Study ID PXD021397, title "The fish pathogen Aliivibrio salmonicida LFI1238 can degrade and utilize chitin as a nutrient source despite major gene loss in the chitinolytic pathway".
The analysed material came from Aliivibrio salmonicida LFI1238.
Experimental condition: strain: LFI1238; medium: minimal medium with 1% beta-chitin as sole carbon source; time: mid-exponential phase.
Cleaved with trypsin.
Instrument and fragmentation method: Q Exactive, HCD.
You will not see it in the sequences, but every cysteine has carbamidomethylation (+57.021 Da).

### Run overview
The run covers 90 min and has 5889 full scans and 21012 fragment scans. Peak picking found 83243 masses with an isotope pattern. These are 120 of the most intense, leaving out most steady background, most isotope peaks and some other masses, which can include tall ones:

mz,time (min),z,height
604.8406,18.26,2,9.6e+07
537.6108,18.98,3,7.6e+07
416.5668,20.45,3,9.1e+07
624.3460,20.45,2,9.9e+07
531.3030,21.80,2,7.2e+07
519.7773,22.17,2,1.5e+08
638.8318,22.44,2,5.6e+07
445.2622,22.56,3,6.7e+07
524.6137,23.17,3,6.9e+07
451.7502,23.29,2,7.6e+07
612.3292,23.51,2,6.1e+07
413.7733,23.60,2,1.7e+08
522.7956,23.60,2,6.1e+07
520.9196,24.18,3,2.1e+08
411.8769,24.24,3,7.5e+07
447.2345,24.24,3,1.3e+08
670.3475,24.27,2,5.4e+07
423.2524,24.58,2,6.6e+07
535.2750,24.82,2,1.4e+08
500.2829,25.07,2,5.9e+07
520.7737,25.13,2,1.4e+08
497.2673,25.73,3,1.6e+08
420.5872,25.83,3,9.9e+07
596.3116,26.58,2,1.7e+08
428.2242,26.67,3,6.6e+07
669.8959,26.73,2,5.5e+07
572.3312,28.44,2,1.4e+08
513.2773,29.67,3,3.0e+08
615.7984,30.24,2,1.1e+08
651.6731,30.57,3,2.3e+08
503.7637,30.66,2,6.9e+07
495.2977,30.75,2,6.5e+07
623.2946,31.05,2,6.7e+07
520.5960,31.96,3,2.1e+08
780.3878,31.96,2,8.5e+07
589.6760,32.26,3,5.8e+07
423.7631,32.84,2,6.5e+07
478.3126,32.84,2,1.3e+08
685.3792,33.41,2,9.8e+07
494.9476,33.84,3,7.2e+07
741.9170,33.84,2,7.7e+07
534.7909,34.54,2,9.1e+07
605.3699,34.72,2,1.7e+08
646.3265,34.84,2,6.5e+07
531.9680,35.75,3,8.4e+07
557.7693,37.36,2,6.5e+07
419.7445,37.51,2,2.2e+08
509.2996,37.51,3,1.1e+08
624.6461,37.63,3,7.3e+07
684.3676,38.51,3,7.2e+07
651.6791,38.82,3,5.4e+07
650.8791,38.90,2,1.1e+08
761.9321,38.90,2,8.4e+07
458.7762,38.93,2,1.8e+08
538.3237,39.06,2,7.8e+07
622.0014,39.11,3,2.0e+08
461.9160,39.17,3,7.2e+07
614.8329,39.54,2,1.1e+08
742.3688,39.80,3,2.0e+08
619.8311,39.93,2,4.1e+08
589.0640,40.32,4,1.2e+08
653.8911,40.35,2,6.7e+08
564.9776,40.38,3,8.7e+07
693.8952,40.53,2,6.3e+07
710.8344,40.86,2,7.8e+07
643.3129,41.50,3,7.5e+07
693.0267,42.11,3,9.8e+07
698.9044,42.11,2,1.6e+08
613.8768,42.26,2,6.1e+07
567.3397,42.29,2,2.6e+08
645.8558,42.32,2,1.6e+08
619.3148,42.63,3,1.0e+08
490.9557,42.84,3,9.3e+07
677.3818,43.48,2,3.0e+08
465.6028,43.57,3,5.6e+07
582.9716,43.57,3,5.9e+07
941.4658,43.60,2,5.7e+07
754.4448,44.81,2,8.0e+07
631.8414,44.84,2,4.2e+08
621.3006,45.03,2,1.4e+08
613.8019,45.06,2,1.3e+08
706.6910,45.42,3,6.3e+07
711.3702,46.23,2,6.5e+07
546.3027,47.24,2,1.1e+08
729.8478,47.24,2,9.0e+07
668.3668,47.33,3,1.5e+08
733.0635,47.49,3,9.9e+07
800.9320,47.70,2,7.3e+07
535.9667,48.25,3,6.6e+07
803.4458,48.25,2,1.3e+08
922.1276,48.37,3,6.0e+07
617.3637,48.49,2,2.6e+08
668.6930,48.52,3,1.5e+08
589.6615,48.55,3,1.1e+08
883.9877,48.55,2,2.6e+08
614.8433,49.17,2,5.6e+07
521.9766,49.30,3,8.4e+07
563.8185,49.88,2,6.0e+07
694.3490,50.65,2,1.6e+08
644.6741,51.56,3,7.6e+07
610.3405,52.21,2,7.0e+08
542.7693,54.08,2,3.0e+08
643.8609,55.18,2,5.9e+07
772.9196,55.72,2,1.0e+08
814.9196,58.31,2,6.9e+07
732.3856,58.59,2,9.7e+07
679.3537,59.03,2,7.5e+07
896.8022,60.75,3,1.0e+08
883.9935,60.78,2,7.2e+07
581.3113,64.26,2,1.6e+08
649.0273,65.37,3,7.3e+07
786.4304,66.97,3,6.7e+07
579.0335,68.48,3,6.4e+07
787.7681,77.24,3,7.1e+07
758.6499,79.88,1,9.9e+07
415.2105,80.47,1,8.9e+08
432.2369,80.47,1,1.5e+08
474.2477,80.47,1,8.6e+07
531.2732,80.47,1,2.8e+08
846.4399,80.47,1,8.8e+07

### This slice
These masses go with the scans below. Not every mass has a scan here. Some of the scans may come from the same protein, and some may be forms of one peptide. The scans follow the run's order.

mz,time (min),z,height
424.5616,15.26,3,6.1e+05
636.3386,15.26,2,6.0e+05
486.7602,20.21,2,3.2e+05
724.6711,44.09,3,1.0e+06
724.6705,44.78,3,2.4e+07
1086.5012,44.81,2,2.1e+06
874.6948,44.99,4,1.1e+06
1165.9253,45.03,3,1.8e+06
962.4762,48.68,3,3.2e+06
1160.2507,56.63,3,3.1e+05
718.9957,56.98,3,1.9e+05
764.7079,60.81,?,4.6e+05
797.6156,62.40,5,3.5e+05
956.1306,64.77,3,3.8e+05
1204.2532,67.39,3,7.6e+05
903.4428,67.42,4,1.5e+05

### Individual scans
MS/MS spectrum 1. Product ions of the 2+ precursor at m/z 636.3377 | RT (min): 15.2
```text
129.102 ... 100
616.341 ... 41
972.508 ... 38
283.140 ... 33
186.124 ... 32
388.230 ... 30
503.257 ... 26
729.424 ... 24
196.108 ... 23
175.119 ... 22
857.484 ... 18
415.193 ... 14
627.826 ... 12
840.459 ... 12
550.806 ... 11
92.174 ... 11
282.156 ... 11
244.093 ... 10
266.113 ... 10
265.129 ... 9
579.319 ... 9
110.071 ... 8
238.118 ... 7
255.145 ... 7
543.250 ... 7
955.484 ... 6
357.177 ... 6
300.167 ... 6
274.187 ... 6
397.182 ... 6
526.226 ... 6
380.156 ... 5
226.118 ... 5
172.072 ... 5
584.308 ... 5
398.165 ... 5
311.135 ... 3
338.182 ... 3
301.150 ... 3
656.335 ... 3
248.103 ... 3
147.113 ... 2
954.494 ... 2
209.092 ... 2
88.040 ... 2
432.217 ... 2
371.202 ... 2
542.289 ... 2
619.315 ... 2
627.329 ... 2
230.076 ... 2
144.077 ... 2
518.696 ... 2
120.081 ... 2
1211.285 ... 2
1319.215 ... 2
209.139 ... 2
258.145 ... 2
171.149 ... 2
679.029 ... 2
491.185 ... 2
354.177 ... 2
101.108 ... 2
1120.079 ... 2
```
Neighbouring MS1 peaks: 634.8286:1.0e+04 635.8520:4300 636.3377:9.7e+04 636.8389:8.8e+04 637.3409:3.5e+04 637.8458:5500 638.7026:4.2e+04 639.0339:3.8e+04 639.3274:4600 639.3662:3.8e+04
Identified fragments: y1 175.119, y2 274.187, y3 388.230, y4 503.257, y5 616.341, y6 729.424, y7 857.484, y8 972.508, y9^2 550.806, y10^2 579.319, b2 172.072, b3 300.167, b4 415.193, b5 543.250, b6 656.335, y3-NH3 371.202, y7-NH3 840.459, y8-H2O 954.494, y8-NH3 955.484, y9-NH3^2 542.289, b3-H2O 282.156, b3-NH3 283.140, b4-H2O 397.182, b4-NH3 398.165, b5-NH3 526.226, a2 144.077, precursor-H2O^2 627.329, precursor-NH3^2 627.826, int. GK 186.124, int. DN 230.076, int. DQ 244.093, int. GKD 301.150, int. DQI 357.177, Imm-D 88.040, Imm-K 101.108
Peptide call: NGKDQIIDNVR [almost certain, 99%]
Protein: Membrane protein, putative phage protein (VSAL_I1921, B6EGM6)

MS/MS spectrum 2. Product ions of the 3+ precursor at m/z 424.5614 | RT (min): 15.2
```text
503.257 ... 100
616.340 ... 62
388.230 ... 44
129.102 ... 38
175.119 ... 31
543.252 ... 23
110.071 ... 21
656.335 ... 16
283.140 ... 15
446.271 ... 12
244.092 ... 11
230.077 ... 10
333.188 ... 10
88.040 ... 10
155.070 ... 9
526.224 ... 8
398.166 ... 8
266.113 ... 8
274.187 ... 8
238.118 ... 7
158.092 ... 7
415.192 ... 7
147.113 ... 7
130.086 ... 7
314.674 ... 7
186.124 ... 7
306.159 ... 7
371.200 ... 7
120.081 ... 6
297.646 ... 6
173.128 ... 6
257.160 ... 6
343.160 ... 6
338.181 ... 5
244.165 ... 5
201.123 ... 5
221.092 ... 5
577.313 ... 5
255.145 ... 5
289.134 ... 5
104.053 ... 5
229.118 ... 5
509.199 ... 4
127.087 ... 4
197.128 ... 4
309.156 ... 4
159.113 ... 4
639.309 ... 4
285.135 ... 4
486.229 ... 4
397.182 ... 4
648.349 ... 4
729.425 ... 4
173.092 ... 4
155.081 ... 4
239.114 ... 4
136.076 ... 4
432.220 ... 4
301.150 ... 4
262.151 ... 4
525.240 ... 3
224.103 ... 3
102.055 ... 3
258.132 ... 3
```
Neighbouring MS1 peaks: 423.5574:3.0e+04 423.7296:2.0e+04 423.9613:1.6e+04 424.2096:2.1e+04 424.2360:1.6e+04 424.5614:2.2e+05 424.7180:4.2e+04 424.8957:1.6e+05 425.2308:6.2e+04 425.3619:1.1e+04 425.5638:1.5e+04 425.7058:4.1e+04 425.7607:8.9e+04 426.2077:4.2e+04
The same neutral mass as scan 1, in a different charge state and at about the same time. Recurring here: scan 1's b5, b6, y1, y2, y3, y4, y5 and y6.
Identified fragments: y1 175.119, y2 274.187, y3 388.230, y4 503.257, y5 616.340, y6 729.425, b4 415.192, b5 543.252, b6 656.335, y1-NH3 158.092, y2-NH3 257.160, y3-NH3 371.200, y4-NH3 486.229, b3-NH3 283.140, b4-H2O 397.182, b4-NH3 398.166, b5-H2O 525.240, b5-NH3 526.224, b6-NH3 639.309, int. GK 186.124, int. ID-CO 201.123, int. ID 229.118, int. DN 230.077, int. DQ 244.092, int. GKD 301.150, int. IDN 343.160, Imm-D 88.040
Peptide call: NGKDQIIDNVR [almost certain, 99%]
Protein: Membrane protein, putative phage protein (VSAL_I1921, B6EGM6)

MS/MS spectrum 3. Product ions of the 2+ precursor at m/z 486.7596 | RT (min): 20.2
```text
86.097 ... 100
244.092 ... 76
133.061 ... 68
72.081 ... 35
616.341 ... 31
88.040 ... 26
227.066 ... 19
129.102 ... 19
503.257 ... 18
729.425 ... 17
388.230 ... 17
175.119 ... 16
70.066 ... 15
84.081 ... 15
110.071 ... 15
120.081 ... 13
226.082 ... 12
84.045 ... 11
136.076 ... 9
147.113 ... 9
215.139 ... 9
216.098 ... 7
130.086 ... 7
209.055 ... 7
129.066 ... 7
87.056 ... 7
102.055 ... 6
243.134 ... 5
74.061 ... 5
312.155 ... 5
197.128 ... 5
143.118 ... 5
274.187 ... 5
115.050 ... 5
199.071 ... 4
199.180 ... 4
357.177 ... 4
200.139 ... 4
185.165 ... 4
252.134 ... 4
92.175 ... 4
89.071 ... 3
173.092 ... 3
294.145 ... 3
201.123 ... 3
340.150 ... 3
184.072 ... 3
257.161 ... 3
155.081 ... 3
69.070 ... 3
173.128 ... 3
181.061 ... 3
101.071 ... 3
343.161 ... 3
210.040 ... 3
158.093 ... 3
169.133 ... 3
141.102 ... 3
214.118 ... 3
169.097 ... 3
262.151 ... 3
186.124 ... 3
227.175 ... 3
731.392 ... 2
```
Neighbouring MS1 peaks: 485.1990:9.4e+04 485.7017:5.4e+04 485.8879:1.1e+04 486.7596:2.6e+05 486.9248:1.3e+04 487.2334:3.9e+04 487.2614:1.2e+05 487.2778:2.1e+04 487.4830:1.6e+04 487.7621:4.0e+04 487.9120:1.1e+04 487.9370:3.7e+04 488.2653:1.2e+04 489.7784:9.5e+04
Compared with scan 1, this peptide measures about 299.16 Da lighter. The peaks in common include that scan's y1, y2, y3, y4, y5 and y6. Moved by the same mass: scan 1's b5 to 244.092 (b2 here), b6 to 357.177 (b3 here).
Identified fragments: y1 175.119, y2 274.187, y3 388.230, y4 503.257, y4^2 252.134, y5 616.341, y6 729.425, b2 244.092, b3 357.177, y1-NH3 158.093, y2-NH3 257.161, b2-H2O 226.082, b2-NH3 227.066, b3-NH3 340.150, a1 88.040, a2 216.098, int. NV-CO 186.124, int. II-CO 199.180, int. NV 214.118, int. II 227.175, int. IDN 343.161, Imm-V 72.081, Imm-Q-NH3 84.045, Imm-L/I 86.097, Imm-N 87.056, Imm-Q 101.071
Peptide call: DQIIDNVR [almost certain, 99%]
Protein: Membrane protein, putative phage protein (VSAL_I1921, B6EGM6)

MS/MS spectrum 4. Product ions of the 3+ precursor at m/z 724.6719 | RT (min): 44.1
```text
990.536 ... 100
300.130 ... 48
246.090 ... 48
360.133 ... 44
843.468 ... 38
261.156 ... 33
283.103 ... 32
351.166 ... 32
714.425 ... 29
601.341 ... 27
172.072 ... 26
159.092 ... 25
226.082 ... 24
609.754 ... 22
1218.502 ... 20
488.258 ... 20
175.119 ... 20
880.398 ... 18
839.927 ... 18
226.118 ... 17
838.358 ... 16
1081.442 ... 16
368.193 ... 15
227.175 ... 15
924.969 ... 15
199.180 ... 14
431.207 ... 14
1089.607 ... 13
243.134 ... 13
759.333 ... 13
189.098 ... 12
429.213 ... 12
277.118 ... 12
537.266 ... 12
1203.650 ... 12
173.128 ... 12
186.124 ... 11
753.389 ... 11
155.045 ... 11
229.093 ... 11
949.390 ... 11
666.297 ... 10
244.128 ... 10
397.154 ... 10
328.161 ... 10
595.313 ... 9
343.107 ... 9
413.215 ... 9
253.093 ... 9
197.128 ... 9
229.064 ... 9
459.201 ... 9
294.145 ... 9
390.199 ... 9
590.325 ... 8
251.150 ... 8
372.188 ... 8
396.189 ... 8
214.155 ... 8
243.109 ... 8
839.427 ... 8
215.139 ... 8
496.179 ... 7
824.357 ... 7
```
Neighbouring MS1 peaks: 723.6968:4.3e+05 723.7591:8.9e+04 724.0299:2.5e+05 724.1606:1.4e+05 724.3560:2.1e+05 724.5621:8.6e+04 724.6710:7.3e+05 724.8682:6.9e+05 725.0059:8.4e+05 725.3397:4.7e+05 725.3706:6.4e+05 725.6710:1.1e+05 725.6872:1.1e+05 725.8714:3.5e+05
Identified fragments: y2 261.156, y3 390.199, y4 537.266, y7 838.358, y9 1081.442, y10 1218.502, y10^2 609.754, y12^2 759.333, y14^2 880.398, b2 172.072, b3 300.130, b4 413.215, y2-NH3 244.128, y3-H2O 372.188, y8-NH3 949.390, b2-NH3 155.045, b3-NH3 283.103, b4-NH3 396.189, int. LEW 429.213, int. HDQD 496.179, Imm-W 159.092
Peptide call: GNQILEWLHDQDGEFENK [almost certain, 99%]
Protein: Membrane protein, putative phage protein (VSAL_I1921, B6EGM6)
Looks chimeric with: MNNVFEIINQAR, charge 2, m/z 724.87; its peaks: y1 175.119, b2 246.090, b3 360.133, b4 459.201, y4 488.258, y5 601.341, y6 714.425, y7 843.468, y8 990.536, y9 1089.607, y10 1203.650

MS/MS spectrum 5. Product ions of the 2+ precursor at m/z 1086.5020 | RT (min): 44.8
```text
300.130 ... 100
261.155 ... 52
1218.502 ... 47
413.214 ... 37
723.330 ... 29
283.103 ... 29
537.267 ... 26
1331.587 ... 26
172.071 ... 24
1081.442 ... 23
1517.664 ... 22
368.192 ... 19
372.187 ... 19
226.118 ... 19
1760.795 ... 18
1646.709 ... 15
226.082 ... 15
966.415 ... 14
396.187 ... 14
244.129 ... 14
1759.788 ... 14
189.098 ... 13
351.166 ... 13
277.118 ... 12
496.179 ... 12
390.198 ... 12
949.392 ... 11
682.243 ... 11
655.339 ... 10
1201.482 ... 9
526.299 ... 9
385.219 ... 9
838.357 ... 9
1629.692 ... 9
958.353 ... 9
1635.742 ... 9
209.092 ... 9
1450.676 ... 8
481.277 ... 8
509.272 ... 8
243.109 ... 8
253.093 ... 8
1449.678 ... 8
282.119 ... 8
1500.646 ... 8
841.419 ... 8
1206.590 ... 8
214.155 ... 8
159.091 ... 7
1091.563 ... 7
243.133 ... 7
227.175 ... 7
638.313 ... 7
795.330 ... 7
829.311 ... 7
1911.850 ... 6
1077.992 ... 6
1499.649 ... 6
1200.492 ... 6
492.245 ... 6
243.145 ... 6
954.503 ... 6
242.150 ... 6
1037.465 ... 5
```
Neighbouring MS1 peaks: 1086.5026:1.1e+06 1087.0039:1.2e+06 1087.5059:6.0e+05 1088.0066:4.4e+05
The same neutral mass as scan 4, in a different charge state. Recurring here: scan 4's b3, b4, y2, y3, y4, y7, y9 and y10.
Identified fragments: y2 261.155, y3 390.198, y4 537.267, y6 723.330, y7 838.357, y8 966.415, y9 1081.442, y10 1218.502, y11 1331.587, y12 1517.664, y13 1646.709, y14 1759.788, b2 172.071, b3 300.130, b4 413.214, b5 526.299, b6 655.339, b7 841.419, b8 954.503, b9 1091.563, b10 1206.590, b12 1449.678, b14 1635.742, b16 1911.850, y2-H2O 243.145, y2-NH3 244.129, y3-H2O 372.187, y8-NH3 949.392, y10-H2O 1200.492, y10-NH3 1201.482, y12-H2O 1499.649, y12-NH3 1500.646, y13-NH3 1629.692, b3-H2O 282.119, b3-NH3 283.103, b4-NH3 396.187, b5-NH3 509.272, b6-NH3 638.313, a4 385.219, precursor-NH3^2 1077.992, int. QI-CO 214.155, int. IL 227.175, int. QI 242.150, int. NQ 243.109, int. LE 243.133, int. HD 253.093, int. EF 277.118, int. HDQD 496.179, Imm-W 159.091, b12 isotope 1450.676, y14 isotope 1760.795
Peptide call: GNQILEWLHDQDGEFENK [almost certain, 99%]
Protein: Membrane protein, putative phage protein (VSAL_I1921, B6EGM6)

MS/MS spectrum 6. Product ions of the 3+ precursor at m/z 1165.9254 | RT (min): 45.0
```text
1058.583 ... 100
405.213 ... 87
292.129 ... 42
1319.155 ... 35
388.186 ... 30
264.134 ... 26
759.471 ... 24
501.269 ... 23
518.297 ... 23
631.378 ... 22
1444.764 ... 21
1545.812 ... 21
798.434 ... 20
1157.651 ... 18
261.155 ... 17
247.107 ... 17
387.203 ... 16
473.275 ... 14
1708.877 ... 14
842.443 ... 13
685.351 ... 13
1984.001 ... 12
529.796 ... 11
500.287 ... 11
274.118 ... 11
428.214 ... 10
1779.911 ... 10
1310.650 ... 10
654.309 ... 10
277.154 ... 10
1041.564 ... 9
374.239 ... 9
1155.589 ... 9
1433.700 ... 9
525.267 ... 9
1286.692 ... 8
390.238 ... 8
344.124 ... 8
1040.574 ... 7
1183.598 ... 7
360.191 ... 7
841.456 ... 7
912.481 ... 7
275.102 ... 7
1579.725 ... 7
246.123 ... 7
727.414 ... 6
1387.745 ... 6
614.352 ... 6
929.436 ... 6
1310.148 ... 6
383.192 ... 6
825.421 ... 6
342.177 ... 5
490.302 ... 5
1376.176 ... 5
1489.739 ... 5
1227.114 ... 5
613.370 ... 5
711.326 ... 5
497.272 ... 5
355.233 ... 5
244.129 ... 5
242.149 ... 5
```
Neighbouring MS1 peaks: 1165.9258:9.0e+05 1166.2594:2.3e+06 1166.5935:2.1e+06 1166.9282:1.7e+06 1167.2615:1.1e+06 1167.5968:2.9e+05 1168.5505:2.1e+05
Identified fragments: y2 261.155, y3 374.239, y7 759.471, y10 1058.583, y10^2 529.796, y11 1157.651, y12 1286.692, y13 1387.745, y14 1444.764, y15 1545.812, y16 1708.877, y17 1779.911, y19 1984.001, y23^2 1183.598, y24^2 1227.114, y26^2 1319.155, y27^2 1376.176, y29^2 1489.739, b2 292.129, b3 405.213, b4 518.297, b5 631.378, y2-NH3 244.129, y10-H2O 1040.574, y10-NH3 1041.564, y26-H2O^2 1310.148, y26-NH3^2 1310.650, b2-H2O 274.118, b2-NH3 275.102, b3-H2O 387.203, b3-NH3 388.186, b4-H2O 500.287, b4-NH3 501.269, b5-H2O 613.370, b5-NH3 614.352, b6-H2O 727.414, b7-H2O 841.456, b7-NH3 842.443, a2 264.134, a4 490.302, int. YL 277.154, int. LNN 342.177, int. GPVE 383.192, int. YLI 390.238, int. PSDK 428.214, int. PSSGPV 525.267
Peptide call: QYLILNNPSSGPVEGFAYTGTEVPSDKGSIINK [almost certain, 99%]
Protein: Membrane protein, putative phage protein (VSAL_I1921, B6EGM6)

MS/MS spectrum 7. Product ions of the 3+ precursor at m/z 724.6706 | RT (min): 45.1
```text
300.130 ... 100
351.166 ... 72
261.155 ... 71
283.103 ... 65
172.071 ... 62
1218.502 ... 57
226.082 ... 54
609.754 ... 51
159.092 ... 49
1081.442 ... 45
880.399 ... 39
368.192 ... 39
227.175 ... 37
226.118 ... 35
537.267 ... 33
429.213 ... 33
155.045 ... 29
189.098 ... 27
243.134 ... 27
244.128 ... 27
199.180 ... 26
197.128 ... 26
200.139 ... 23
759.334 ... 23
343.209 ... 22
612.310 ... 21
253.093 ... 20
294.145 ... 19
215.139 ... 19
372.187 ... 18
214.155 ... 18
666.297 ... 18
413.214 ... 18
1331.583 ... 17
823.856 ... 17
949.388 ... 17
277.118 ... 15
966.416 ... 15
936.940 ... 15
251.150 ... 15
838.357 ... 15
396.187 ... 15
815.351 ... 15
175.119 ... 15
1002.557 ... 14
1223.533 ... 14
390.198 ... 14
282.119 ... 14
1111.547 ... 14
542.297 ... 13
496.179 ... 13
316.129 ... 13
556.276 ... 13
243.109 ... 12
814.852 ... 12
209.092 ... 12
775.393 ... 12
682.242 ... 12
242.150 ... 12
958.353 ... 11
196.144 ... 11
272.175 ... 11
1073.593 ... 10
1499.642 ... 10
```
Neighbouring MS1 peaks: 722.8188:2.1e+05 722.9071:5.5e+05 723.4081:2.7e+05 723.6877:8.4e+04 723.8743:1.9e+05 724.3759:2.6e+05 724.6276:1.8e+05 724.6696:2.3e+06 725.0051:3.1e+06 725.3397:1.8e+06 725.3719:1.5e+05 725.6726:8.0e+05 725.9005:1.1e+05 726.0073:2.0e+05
The same neutral mass as scan 5, at another charge and at about the same time. Recurring here: scan 5's y2, y3, y4, y7, y8, y9, y10 and y11.
Identified fragments: y2 261.155, y3 390.198, y4 537.267, y7 838.357, y8 966.416, y9 1081.442, y10 1218.502, y10^2 609.754, y11 1331.583, y12^2 759.334, y13^2 823.856, y14^2 880.399, y15^2 936.940, b2 172.071, b3 300.130, b4 413.214, y2-NH3 244.128, y3-H2O 372.187, y8-NH3 949.388, y12-H2O 1499.642, y13-H2O^2 814.852, y13-NH3^2 815.351, b2-NH3 155.045, b3-H2O 282.119, b3-NH3 283.103, b4-NH3 396.187, int. IL-CO 199.180, int. QI-CO 214.155, int. LE-CO 215.139, int. IL 227.175, int. QI 242.150, int. NQ 243.109, int. LE 243.134, int. LH 251.150, int. HD 253.093, int. EF 277.118, int. EW 316.129, int. LEW 429.213, int. HDQD 496.179, int. ILEW 542.297, Imm-W 159.092
Peptide call: GNQILEWLHDQDGEFENK [almost certain, 99%]
Protein: Membrane protein, putative phage protein (VSAL_I1921, B6EGM6)

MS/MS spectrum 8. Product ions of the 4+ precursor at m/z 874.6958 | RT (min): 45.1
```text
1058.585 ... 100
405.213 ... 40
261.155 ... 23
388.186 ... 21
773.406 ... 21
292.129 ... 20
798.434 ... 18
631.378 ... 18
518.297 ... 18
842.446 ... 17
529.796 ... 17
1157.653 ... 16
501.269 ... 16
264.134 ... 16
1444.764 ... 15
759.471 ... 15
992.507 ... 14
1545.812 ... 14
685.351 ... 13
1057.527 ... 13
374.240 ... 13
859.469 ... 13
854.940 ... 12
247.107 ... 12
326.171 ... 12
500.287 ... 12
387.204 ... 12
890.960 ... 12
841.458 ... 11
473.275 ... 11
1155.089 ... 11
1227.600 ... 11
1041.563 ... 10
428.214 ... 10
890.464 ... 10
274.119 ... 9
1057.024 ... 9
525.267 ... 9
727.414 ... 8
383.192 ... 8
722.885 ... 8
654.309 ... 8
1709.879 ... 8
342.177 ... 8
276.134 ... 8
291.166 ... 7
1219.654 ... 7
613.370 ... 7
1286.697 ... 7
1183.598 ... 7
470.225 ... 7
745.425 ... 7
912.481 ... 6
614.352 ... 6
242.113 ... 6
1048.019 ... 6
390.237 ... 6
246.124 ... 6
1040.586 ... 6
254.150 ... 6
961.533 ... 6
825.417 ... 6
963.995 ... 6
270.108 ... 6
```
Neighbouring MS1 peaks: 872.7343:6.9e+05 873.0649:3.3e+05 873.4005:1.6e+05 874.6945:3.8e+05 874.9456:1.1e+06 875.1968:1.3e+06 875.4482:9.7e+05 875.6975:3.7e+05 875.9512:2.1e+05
The same neutral mass as scan 6, in a different charge state and at about the same time. Shared peaks include that scan's y7, y10, y10^2, y11, y12, y14, y15 and y23^2.
Identified fragments: y2 261.155, y3 374.240, y7 759.471, y9 961.533, y10 1058.585, y10^2 529.796, y11 1157.653, y12 1286.697, y14 1444.764, y14^2 722.885, y15 1545.812, y15^2 773.406, y16^2 854.940, y17^2 890.464, y18^2 963.995, y19^2 992.507, y20^2 1057.024, y22^2 1155.089, y23^2 1183.598, b2 292.129, b3 405.213, b4 518.297, b5 631.378, b6 745.425, b7 859.469, y10-NH3 1041.563, y20-H2O^2 1048.019, b2-H2O 274.119, b3-H2O 387.204, b3-NH3 388.186, b4-H2O 500.287, b4-NH3 501.269, b5-H2O 613.370, b5-NH3 614.352, b6-H2O 727.414, b7-H2O 841.458, b7-NH3 842.446, a2 264.134, int. SGP 242.113, int. GPV 254.150, int. GFA 276.134, int. PVE 326.171, int. LNN 342.177, int. GPVE 383.192, int. YLI 390.237, int. PSDK 428.214, int. PSSGPV 525.267, y17^2 isotope 890.960, y20^2 isotope 1057.527
Peptide call: QYLILNNPSSGPVEGFAYTGTEVPSDKGSIINK [almost certain, 99%]
Protein: Membrane protein, putative phage protein (VSAL_I1921, B6EGM6)

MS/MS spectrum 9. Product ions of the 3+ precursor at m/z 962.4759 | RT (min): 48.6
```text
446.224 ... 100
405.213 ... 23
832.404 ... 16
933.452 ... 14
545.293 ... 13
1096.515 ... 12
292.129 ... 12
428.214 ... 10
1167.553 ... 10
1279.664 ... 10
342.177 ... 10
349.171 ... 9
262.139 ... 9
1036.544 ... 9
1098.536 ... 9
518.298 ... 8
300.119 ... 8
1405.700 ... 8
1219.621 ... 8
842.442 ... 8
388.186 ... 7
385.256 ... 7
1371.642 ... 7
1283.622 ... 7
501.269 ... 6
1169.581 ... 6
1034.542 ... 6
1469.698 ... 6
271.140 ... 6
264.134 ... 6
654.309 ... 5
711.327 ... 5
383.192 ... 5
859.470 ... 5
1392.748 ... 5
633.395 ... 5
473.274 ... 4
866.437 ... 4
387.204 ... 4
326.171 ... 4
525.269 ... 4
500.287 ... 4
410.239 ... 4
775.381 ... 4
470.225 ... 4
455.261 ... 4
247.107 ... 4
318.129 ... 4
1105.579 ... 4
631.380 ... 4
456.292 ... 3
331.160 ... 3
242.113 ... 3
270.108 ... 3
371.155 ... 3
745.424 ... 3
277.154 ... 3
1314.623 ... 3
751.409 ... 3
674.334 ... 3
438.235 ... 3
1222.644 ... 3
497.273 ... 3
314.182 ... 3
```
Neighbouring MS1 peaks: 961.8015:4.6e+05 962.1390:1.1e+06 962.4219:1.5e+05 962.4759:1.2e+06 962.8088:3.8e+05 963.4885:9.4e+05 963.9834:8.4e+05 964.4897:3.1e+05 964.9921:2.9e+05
Identified fragments: y2 262.139, y3 349.171, y4 446.224, y5 545.293, y6 674.334, y7 775.381, y8 832.404, y9 933.452, y10 1096.515, y11 1167.553, y12 1314.623, y13 1371.642, b2 292.129, b3 405.213, b4 518.298, b5 631.380, b6 745.424, b7 859.470, y3-H2O 331.160, y4-H2O 428.214, b3-H2O 387.204, b3-NH3 388.186, b4-H2O 500.287, b4-NH3 501.269, b7-NH3 842.442, a2 264.134, int. SGP 242.113, int. YL 277.154, int. PSD 300.119, int. PVE 326.171, int. LNN 342.177, int. GPVE 383.192, int. ILNN 455.261, int. PSSGPV 525.269
Peptide call: QYLILNNPSSGPVEGFAYTGTEVPSDK isolated at M+2 [almost certain, 99%]
Protein: Membrane protein, putative phage protein (VSAL_I1921, B6EGM6)

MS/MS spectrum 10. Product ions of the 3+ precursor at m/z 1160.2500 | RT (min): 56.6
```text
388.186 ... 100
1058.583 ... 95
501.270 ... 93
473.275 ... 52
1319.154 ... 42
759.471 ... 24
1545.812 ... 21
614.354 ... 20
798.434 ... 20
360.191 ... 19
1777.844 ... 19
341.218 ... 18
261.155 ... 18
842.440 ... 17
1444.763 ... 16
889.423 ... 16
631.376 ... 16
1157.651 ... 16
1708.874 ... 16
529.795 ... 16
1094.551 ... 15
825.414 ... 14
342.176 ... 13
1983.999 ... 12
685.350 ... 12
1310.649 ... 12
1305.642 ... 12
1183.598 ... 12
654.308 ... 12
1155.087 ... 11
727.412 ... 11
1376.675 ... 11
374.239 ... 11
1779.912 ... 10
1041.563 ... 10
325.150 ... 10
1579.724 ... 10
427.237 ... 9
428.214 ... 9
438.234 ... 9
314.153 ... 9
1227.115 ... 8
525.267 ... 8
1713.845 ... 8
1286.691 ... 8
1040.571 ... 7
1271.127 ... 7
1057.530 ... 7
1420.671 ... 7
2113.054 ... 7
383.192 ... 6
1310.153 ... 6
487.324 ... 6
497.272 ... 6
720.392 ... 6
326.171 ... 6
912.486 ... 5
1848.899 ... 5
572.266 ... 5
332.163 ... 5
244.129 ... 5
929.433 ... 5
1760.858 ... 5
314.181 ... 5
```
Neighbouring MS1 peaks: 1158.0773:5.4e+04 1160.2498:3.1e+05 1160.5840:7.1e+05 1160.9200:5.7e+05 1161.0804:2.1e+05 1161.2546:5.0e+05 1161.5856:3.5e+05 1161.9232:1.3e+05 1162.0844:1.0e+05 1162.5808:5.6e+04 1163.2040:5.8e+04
Compared with scan 8, this peptide measures about 17.03 Da lighter. Recurring here: scan 8's y10, y10^2, y11, y12, y14, y15, y22^2 and y23^2. Shifted by that mass: scan 8's b3 to 388.186, b4 to 501.270, b5 to 614.354, b7 to 842.440.
Identified fragments: y2 261.155, y3 374.239, y4 487.324, y6 631.376, y7 759.471, y10 1058.583, y10^2 529.795, y11 1157.651, y12 1286.691, y14 1444.763, y15 1545.812, y16 1708.874, y17 1779.912, y19 1983.999, y20 2113.054, y22^2 1155.087, y23^2 1183.598, y24^2 1227.115, y26^2 1319.154, b3 388.186, b4 501.270, b5 614.354, b7 842.440, y2-NH3 244.129, y10-H2O 1040.571, y10-NH3 1041.563, y26-H2O^2 1310.153, y26-NH3^2 1310.649, b7-NH3 825.414, a3 360.191, a4 473.275, int. PVE 326.171, int. LNN 342.176, int. GPVE 383.192, int. PSDK 428.214, int. PSSGPV 525.267, int. PSDKGS 572.266
Peptide call: [-17.0265]-QYLILNNPSSGPVEGFAYTGTEVPSDKGSIINK [almost certain, 99%]
Protein: Membrane protein, putative phage protein (VSAL_I1921, B6EGM6)
Looks chimeric with: VQIMPEADAATVPYNPFDLTK, charge 2, m/z 1160.58; its peaks: b3 341.218, y6 720.392, y9 1094.551, y17 1848.899

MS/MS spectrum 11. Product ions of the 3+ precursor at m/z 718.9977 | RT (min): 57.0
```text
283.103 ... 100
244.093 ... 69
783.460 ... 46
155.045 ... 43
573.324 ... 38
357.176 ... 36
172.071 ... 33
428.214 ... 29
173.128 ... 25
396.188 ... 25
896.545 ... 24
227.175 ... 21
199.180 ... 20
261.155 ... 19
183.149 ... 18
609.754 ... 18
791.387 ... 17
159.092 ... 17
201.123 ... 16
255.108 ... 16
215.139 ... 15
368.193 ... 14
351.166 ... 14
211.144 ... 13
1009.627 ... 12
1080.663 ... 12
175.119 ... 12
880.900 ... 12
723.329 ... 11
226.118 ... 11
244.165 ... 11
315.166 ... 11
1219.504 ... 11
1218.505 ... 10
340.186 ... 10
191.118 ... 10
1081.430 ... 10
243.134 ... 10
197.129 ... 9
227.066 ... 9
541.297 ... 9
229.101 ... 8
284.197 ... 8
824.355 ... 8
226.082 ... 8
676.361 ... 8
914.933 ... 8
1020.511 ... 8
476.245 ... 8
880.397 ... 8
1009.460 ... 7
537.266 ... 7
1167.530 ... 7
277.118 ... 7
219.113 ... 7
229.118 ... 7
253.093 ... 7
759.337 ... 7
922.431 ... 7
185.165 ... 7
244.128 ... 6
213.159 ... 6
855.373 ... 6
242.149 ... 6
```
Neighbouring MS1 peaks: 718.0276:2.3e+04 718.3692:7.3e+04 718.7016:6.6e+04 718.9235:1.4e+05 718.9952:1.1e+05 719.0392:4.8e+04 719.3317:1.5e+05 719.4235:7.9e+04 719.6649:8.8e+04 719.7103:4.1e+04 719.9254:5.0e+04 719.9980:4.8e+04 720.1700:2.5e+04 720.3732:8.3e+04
Identified fragments: y2 261.155, y4 537.266, y6 723.329, y10 1218.505, y10^2 609.754, y12^2 759.337, y14^2 880.397, b2 155.045, b3 283.103, b4 396.188, y2-NH3 244.128, a3 255.108, a4 368.193, Imm-W 159.092, y14^2 isotope 880.900, y10 isotope 1219.504
Peptide call: GN[-17.0265]QILEWLHDQDGEFENK [about even, 45%] / GNQ[-17.0265]ILEWLHDQDGEFENK [less likely, 25%]
Protein: Membrane protein, putative phage protein (VSAL_I1921, B6EGM6), if the peptide is right

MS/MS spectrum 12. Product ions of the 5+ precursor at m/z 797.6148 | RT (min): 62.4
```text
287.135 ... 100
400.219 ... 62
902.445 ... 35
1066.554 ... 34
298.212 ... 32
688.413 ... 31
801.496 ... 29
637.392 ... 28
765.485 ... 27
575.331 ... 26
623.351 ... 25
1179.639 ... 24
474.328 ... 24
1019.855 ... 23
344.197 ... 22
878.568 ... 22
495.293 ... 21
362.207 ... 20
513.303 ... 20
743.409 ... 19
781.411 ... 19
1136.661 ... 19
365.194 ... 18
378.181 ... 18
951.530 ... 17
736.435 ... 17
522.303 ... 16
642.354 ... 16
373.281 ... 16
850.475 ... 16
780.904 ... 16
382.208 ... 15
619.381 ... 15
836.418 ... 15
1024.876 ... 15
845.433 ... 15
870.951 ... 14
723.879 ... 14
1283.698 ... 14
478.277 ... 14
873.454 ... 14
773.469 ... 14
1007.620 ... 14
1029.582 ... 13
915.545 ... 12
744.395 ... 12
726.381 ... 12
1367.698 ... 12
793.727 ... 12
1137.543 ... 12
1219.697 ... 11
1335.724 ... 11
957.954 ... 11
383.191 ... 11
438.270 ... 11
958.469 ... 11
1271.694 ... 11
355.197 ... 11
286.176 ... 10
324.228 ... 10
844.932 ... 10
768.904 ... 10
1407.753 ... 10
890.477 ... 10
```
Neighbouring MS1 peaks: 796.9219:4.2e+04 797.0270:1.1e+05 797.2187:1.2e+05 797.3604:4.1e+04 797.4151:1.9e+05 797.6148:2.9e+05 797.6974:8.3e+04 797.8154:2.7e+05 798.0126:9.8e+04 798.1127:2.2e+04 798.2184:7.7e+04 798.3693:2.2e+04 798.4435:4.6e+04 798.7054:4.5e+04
Identified fragments: no ion series assigned
Peptide call: unknown

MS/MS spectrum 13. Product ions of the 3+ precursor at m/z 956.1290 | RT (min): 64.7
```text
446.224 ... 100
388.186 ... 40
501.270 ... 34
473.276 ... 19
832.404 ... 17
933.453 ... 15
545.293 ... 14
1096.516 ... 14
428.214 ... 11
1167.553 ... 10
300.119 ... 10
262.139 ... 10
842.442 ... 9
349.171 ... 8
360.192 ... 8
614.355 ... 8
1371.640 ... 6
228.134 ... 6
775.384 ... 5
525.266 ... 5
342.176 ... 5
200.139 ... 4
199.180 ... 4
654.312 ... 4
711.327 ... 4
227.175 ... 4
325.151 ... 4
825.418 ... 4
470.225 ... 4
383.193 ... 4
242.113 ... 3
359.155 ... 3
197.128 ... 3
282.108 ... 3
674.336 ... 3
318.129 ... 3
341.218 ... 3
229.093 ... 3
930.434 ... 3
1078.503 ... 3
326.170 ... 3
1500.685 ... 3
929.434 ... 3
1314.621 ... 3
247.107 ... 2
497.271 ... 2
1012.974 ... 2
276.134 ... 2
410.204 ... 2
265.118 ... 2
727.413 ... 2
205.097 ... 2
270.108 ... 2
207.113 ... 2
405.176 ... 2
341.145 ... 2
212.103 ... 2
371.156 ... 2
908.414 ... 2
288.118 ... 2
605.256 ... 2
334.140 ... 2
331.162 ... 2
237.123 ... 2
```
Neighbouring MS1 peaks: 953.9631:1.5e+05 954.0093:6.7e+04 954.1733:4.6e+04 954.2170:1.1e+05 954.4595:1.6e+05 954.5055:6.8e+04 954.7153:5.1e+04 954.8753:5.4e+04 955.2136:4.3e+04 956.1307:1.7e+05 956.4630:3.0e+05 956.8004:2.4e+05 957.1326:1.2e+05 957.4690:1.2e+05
Compared with scan 10, the neutral mass is about 612.36 Da lighter. Shared peaks include that scan's b3, b4, b5 and b7. Moved by the same mass: that scan's y10 to 446.224 (y4 here), y11 to 545.293 (y5 here), y12 to 674.336 (y6 here), y14 to 832.404 (y8 here), y15 to 933.453 (y9 here).
Identified fragments: y2 262.139, y3 349.171, y4 446.224, y5 545.293, y6 674.336, y7 775.384, y8 832.404, y9 933.453, y10 1096.516, y11 1167.553, y12 1314.621, y13 1371.640, y14 1500.685, y20^2 1012.974, b3 388.186, b4 501.270, b5 614.355, b7 842.442, y3-H2O 331.162, y4-H2O 428.214, y10-H2O 1078.503, b3-NH3 371.156, b7-NH3 825.418, a2 247.107, a3 360.192, a4 473.276, int. PV 197.128, int. LI-CO 199.180, int. LN-CO 200.139, int. GF 205.097, int. NP 212.103, int. LI 227.175, int. LN 228.134, int. NN 229.093, int. YT-CO 237.123, int. SGP 242.113, int. YT 265.118, int. GTE-H2O 270.108, int. GFA 276.134, int. PSD-H2O 282.108, int. GTE 288.118, int. PSD 300.119, int. PVE 326.170, int. EGF 334.140, int. ILN 341.218, int. LNN 342.176, int. GPVE 383.193, int. EGFA 405.176, int. PSSGPV 525.266
Peptide call: [-17.0265]-QYLILNNPSSGPVEGFAYTGTEVPSDK [almost certain, 99%]
Protein: Membrane protein, putative phage protein (VSAL_I1921, B6EGM6)

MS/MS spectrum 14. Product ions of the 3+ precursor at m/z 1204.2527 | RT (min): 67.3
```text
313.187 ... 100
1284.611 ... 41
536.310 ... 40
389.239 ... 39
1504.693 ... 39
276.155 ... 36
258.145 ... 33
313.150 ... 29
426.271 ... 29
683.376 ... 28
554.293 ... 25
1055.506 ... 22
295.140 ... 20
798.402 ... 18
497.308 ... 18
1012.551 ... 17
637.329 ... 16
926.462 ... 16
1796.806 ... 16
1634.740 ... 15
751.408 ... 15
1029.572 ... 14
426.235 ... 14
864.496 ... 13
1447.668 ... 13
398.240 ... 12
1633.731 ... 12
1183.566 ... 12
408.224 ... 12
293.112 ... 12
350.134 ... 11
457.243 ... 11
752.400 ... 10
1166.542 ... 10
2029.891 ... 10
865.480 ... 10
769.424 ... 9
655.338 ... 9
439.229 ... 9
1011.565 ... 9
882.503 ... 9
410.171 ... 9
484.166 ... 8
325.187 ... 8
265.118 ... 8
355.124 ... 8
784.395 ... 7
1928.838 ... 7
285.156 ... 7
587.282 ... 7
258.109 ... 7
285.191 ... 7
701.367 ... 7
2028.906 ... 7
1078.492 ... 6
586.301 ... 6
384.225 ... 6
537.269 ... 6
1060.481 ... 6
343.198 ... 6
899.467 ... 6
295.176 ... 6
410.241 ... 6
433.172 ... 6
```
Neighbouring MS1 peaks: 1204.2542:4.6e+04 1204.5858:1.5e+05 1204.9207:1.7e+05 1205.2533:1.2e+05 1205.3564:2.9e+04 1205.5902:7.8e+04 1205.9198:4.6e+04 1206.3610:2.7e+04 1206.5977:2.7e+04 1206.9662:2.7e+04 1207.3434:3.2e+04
Identified fragments: y2 276.155, y3 389.239, y4 536.310, y5 683.376, y6 798.402, y7 926.462, y8 1055.506, y9 1183.566, y10 1284.611, y11 1447.668, y12 1504.693, y13 1633.731, y14 1796.806, y16 2028.906, b3 313.187, b4 426.271, b5 497.308, b8 769.424, b9 882.503, b10 1029.572, y2-H2O 258.145, y9-NH3 1166.542, b3-H2O 295.176, b8-H2O 751.408, b8-NH3 752.400, b9-H2O 864.496, b9-NH3 865.480, b10-H2O 1011.565, b10-NH3 1012.551, a3 285.191, int. QE 258.109, int. YT 265.118, int. YE 293.112, int. PNT-H2O 295.140, int. PNT 313.150, int. TLQ-H2O 325.187, int. TLQ 343.198, int. YEG 350.134, int. DFF 410.171, int. PNTL 426.235, int. NTLQ 457.243, int. FFIE 537.269, int. PNTLQ 554.293, int. PNTLQT 655.338, y13 isotope 1634.740
Peptide call: NVVIAGNTLFPNTLQTMYEGYTQEQDFFIEK [almost certain, 99%]
Protein: Membrane protein, putative phage protein (VSAL_I1921, B6EGM6)

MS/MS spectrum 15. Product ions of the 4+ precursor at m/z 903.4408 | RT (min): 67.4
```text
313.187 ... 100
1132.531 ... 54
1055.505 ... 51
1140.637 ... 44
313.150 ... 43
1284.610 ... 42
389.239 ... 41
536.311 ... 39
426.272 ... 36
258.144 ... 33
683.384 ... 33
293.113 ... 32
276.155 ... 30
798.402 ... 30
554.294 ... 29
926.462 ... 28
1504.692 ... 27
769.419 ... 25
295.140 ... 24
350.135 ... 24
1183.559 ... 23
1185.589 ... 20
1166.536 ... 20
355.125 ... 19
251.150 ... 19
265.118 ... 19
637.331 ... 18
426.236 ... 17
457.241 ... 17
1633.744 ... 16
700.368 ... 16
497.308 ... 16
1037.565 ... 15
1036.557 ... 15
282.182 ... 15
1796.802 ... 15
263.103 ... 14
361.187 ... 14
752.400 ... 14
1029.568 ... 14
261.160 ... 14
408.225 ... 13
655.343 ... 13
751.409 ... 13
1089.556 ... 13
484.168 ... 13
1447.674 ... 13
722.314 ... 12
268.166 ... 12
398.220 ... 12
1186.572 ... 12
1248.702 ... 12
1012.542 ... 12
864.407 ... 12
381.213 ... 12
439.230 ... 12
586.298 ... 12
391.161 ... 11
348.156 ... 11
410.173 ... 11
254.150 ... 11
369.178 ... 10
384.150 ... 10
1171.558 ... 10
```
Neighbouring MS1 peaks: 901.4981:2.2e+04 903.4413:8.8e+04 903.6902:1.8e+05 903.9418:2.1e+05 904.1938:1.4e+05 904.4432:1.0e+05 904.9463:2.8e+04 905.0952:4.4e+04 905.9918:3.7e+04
Same neutral mass as scan 14, at another charge and at about the same time. Recurring here: scan 14's y7, y8, y9, y10, y11, y12, y13 and y14.
Identified fragments: y2 276.155, y3 389.239, y4 536.311, y5 683.384, y6 798.402, y7 926.462, y8 1055.505, y9 1183.559, y10 1284.610, y11 1447.674, y12 1504.692, y13 1633.744, y14 1796.802, b3 313.187, b4 426.272, b5 497.308, b8 769.419, b10 1029.568, y2-H2O 258.144, y9-NH3 1166.536, b8-H2O 751.409, b8-NH3 752.400, b10-NH3 1012.542, int. LF 261.160, int. DF 263.103, int. YT 265.118, int. YE 293.113, int. PNT-H2O 295.140, int. PNT 313.150, int. YEG 350.135, int. QDF 391.161, int. FFI 408.225, int. DFF 410.173, int. PNTL 426.236, int. NTLQ 457.241, int. PNTLQ 554.294, int. PNTLQT 655.343
Peptide call: NVVIAGNTLFPNTLQTMYEGYTQEQDFFIEK [almost certain, 99%]
Protein: Membrane protein, putative phage protein (VSAL_I1921, B6EGM6)

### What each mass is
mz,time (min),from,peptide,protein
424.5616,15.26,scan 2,NGKDQIIDNVR,"Membrane protein, putative phage protein (B6EGM6)"
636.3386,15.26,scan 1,NGKDQIIDNVR,"Membrane protein, putative phage protein (B6EGM6)"
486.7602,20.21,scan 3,DQIIDNVR,"Membrane protein, putative phage protein (B6EGM6)"
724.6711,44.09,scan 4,GNQILEWLHDQDGEFENK,"Membrane protein, putative phage protein (B6EGM6)"
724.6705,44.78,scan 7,GNQILEWLHDQDGEFENK,"Membrane protein, putative phage protein (B6EGM6)"
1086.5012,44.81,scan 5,GNQILEWLHDQDGEFENK,"Membrane protein, putative phage protein (B6EGM6)"
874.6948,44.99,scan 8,QYLILNNPSSGPVEGFAYTGTEVPSDKGSIINK,"Membrane protein, putative phage protein (B6EGM6)"
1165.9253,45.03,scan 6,QYLILNNPSSGPVEGFAYTGTEVPSDKGSIINK,"Membrane protein, putative phage protein (B6EGM6)"
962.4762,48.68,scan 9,QYLILNNPSSGPVEGFAYTGTEVPSDK isolated at M+2,"Membrane protein, putative phage protein (B6EGM6)"
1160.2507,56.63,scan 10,[-17.0265]-QYLILNNPSSGPVEGFAYTGTEVPSDKGSIINK,"Membrane protein, putative phage protein (B6EGM6)"
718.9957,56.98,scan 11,GN[-17.0265]QILEWLHDQDGEFENK (only a guess),"Membrane protein, putative phage protein (B6EGM6), if the peptide is right"
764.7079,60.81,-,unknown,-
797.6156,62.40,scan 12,unknown,-
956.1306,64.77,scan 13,[-17.0265]-QYLILNNPSSGPVEGFAYTGTEVPSDK,"Membrane protein, putative phage protein (B6EGM6)"
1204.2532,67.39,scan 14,NVVIAGNTLFPNTLQTMYEGYTQEQDFFIEK,"Membrane protein, putative phage protein (B6EGM6)"
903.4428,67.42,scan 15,NVVIAGNTLFPNTLQTMYEGYTQEQDFFIEK,"Membrane protein, putative phage protein (B6EGM6)"

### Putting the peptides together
- Scans 1, 2, 3, 4, 5, 6, 7, 8, 9, 10, 13, 14 and 15: 6 peptides of Membrane protein, putative phage protein (VSAL_I1921, B6EGM6). These scans cover residues 80-108 and 111-174 of its 321 residues. Scan 11 may belong here too.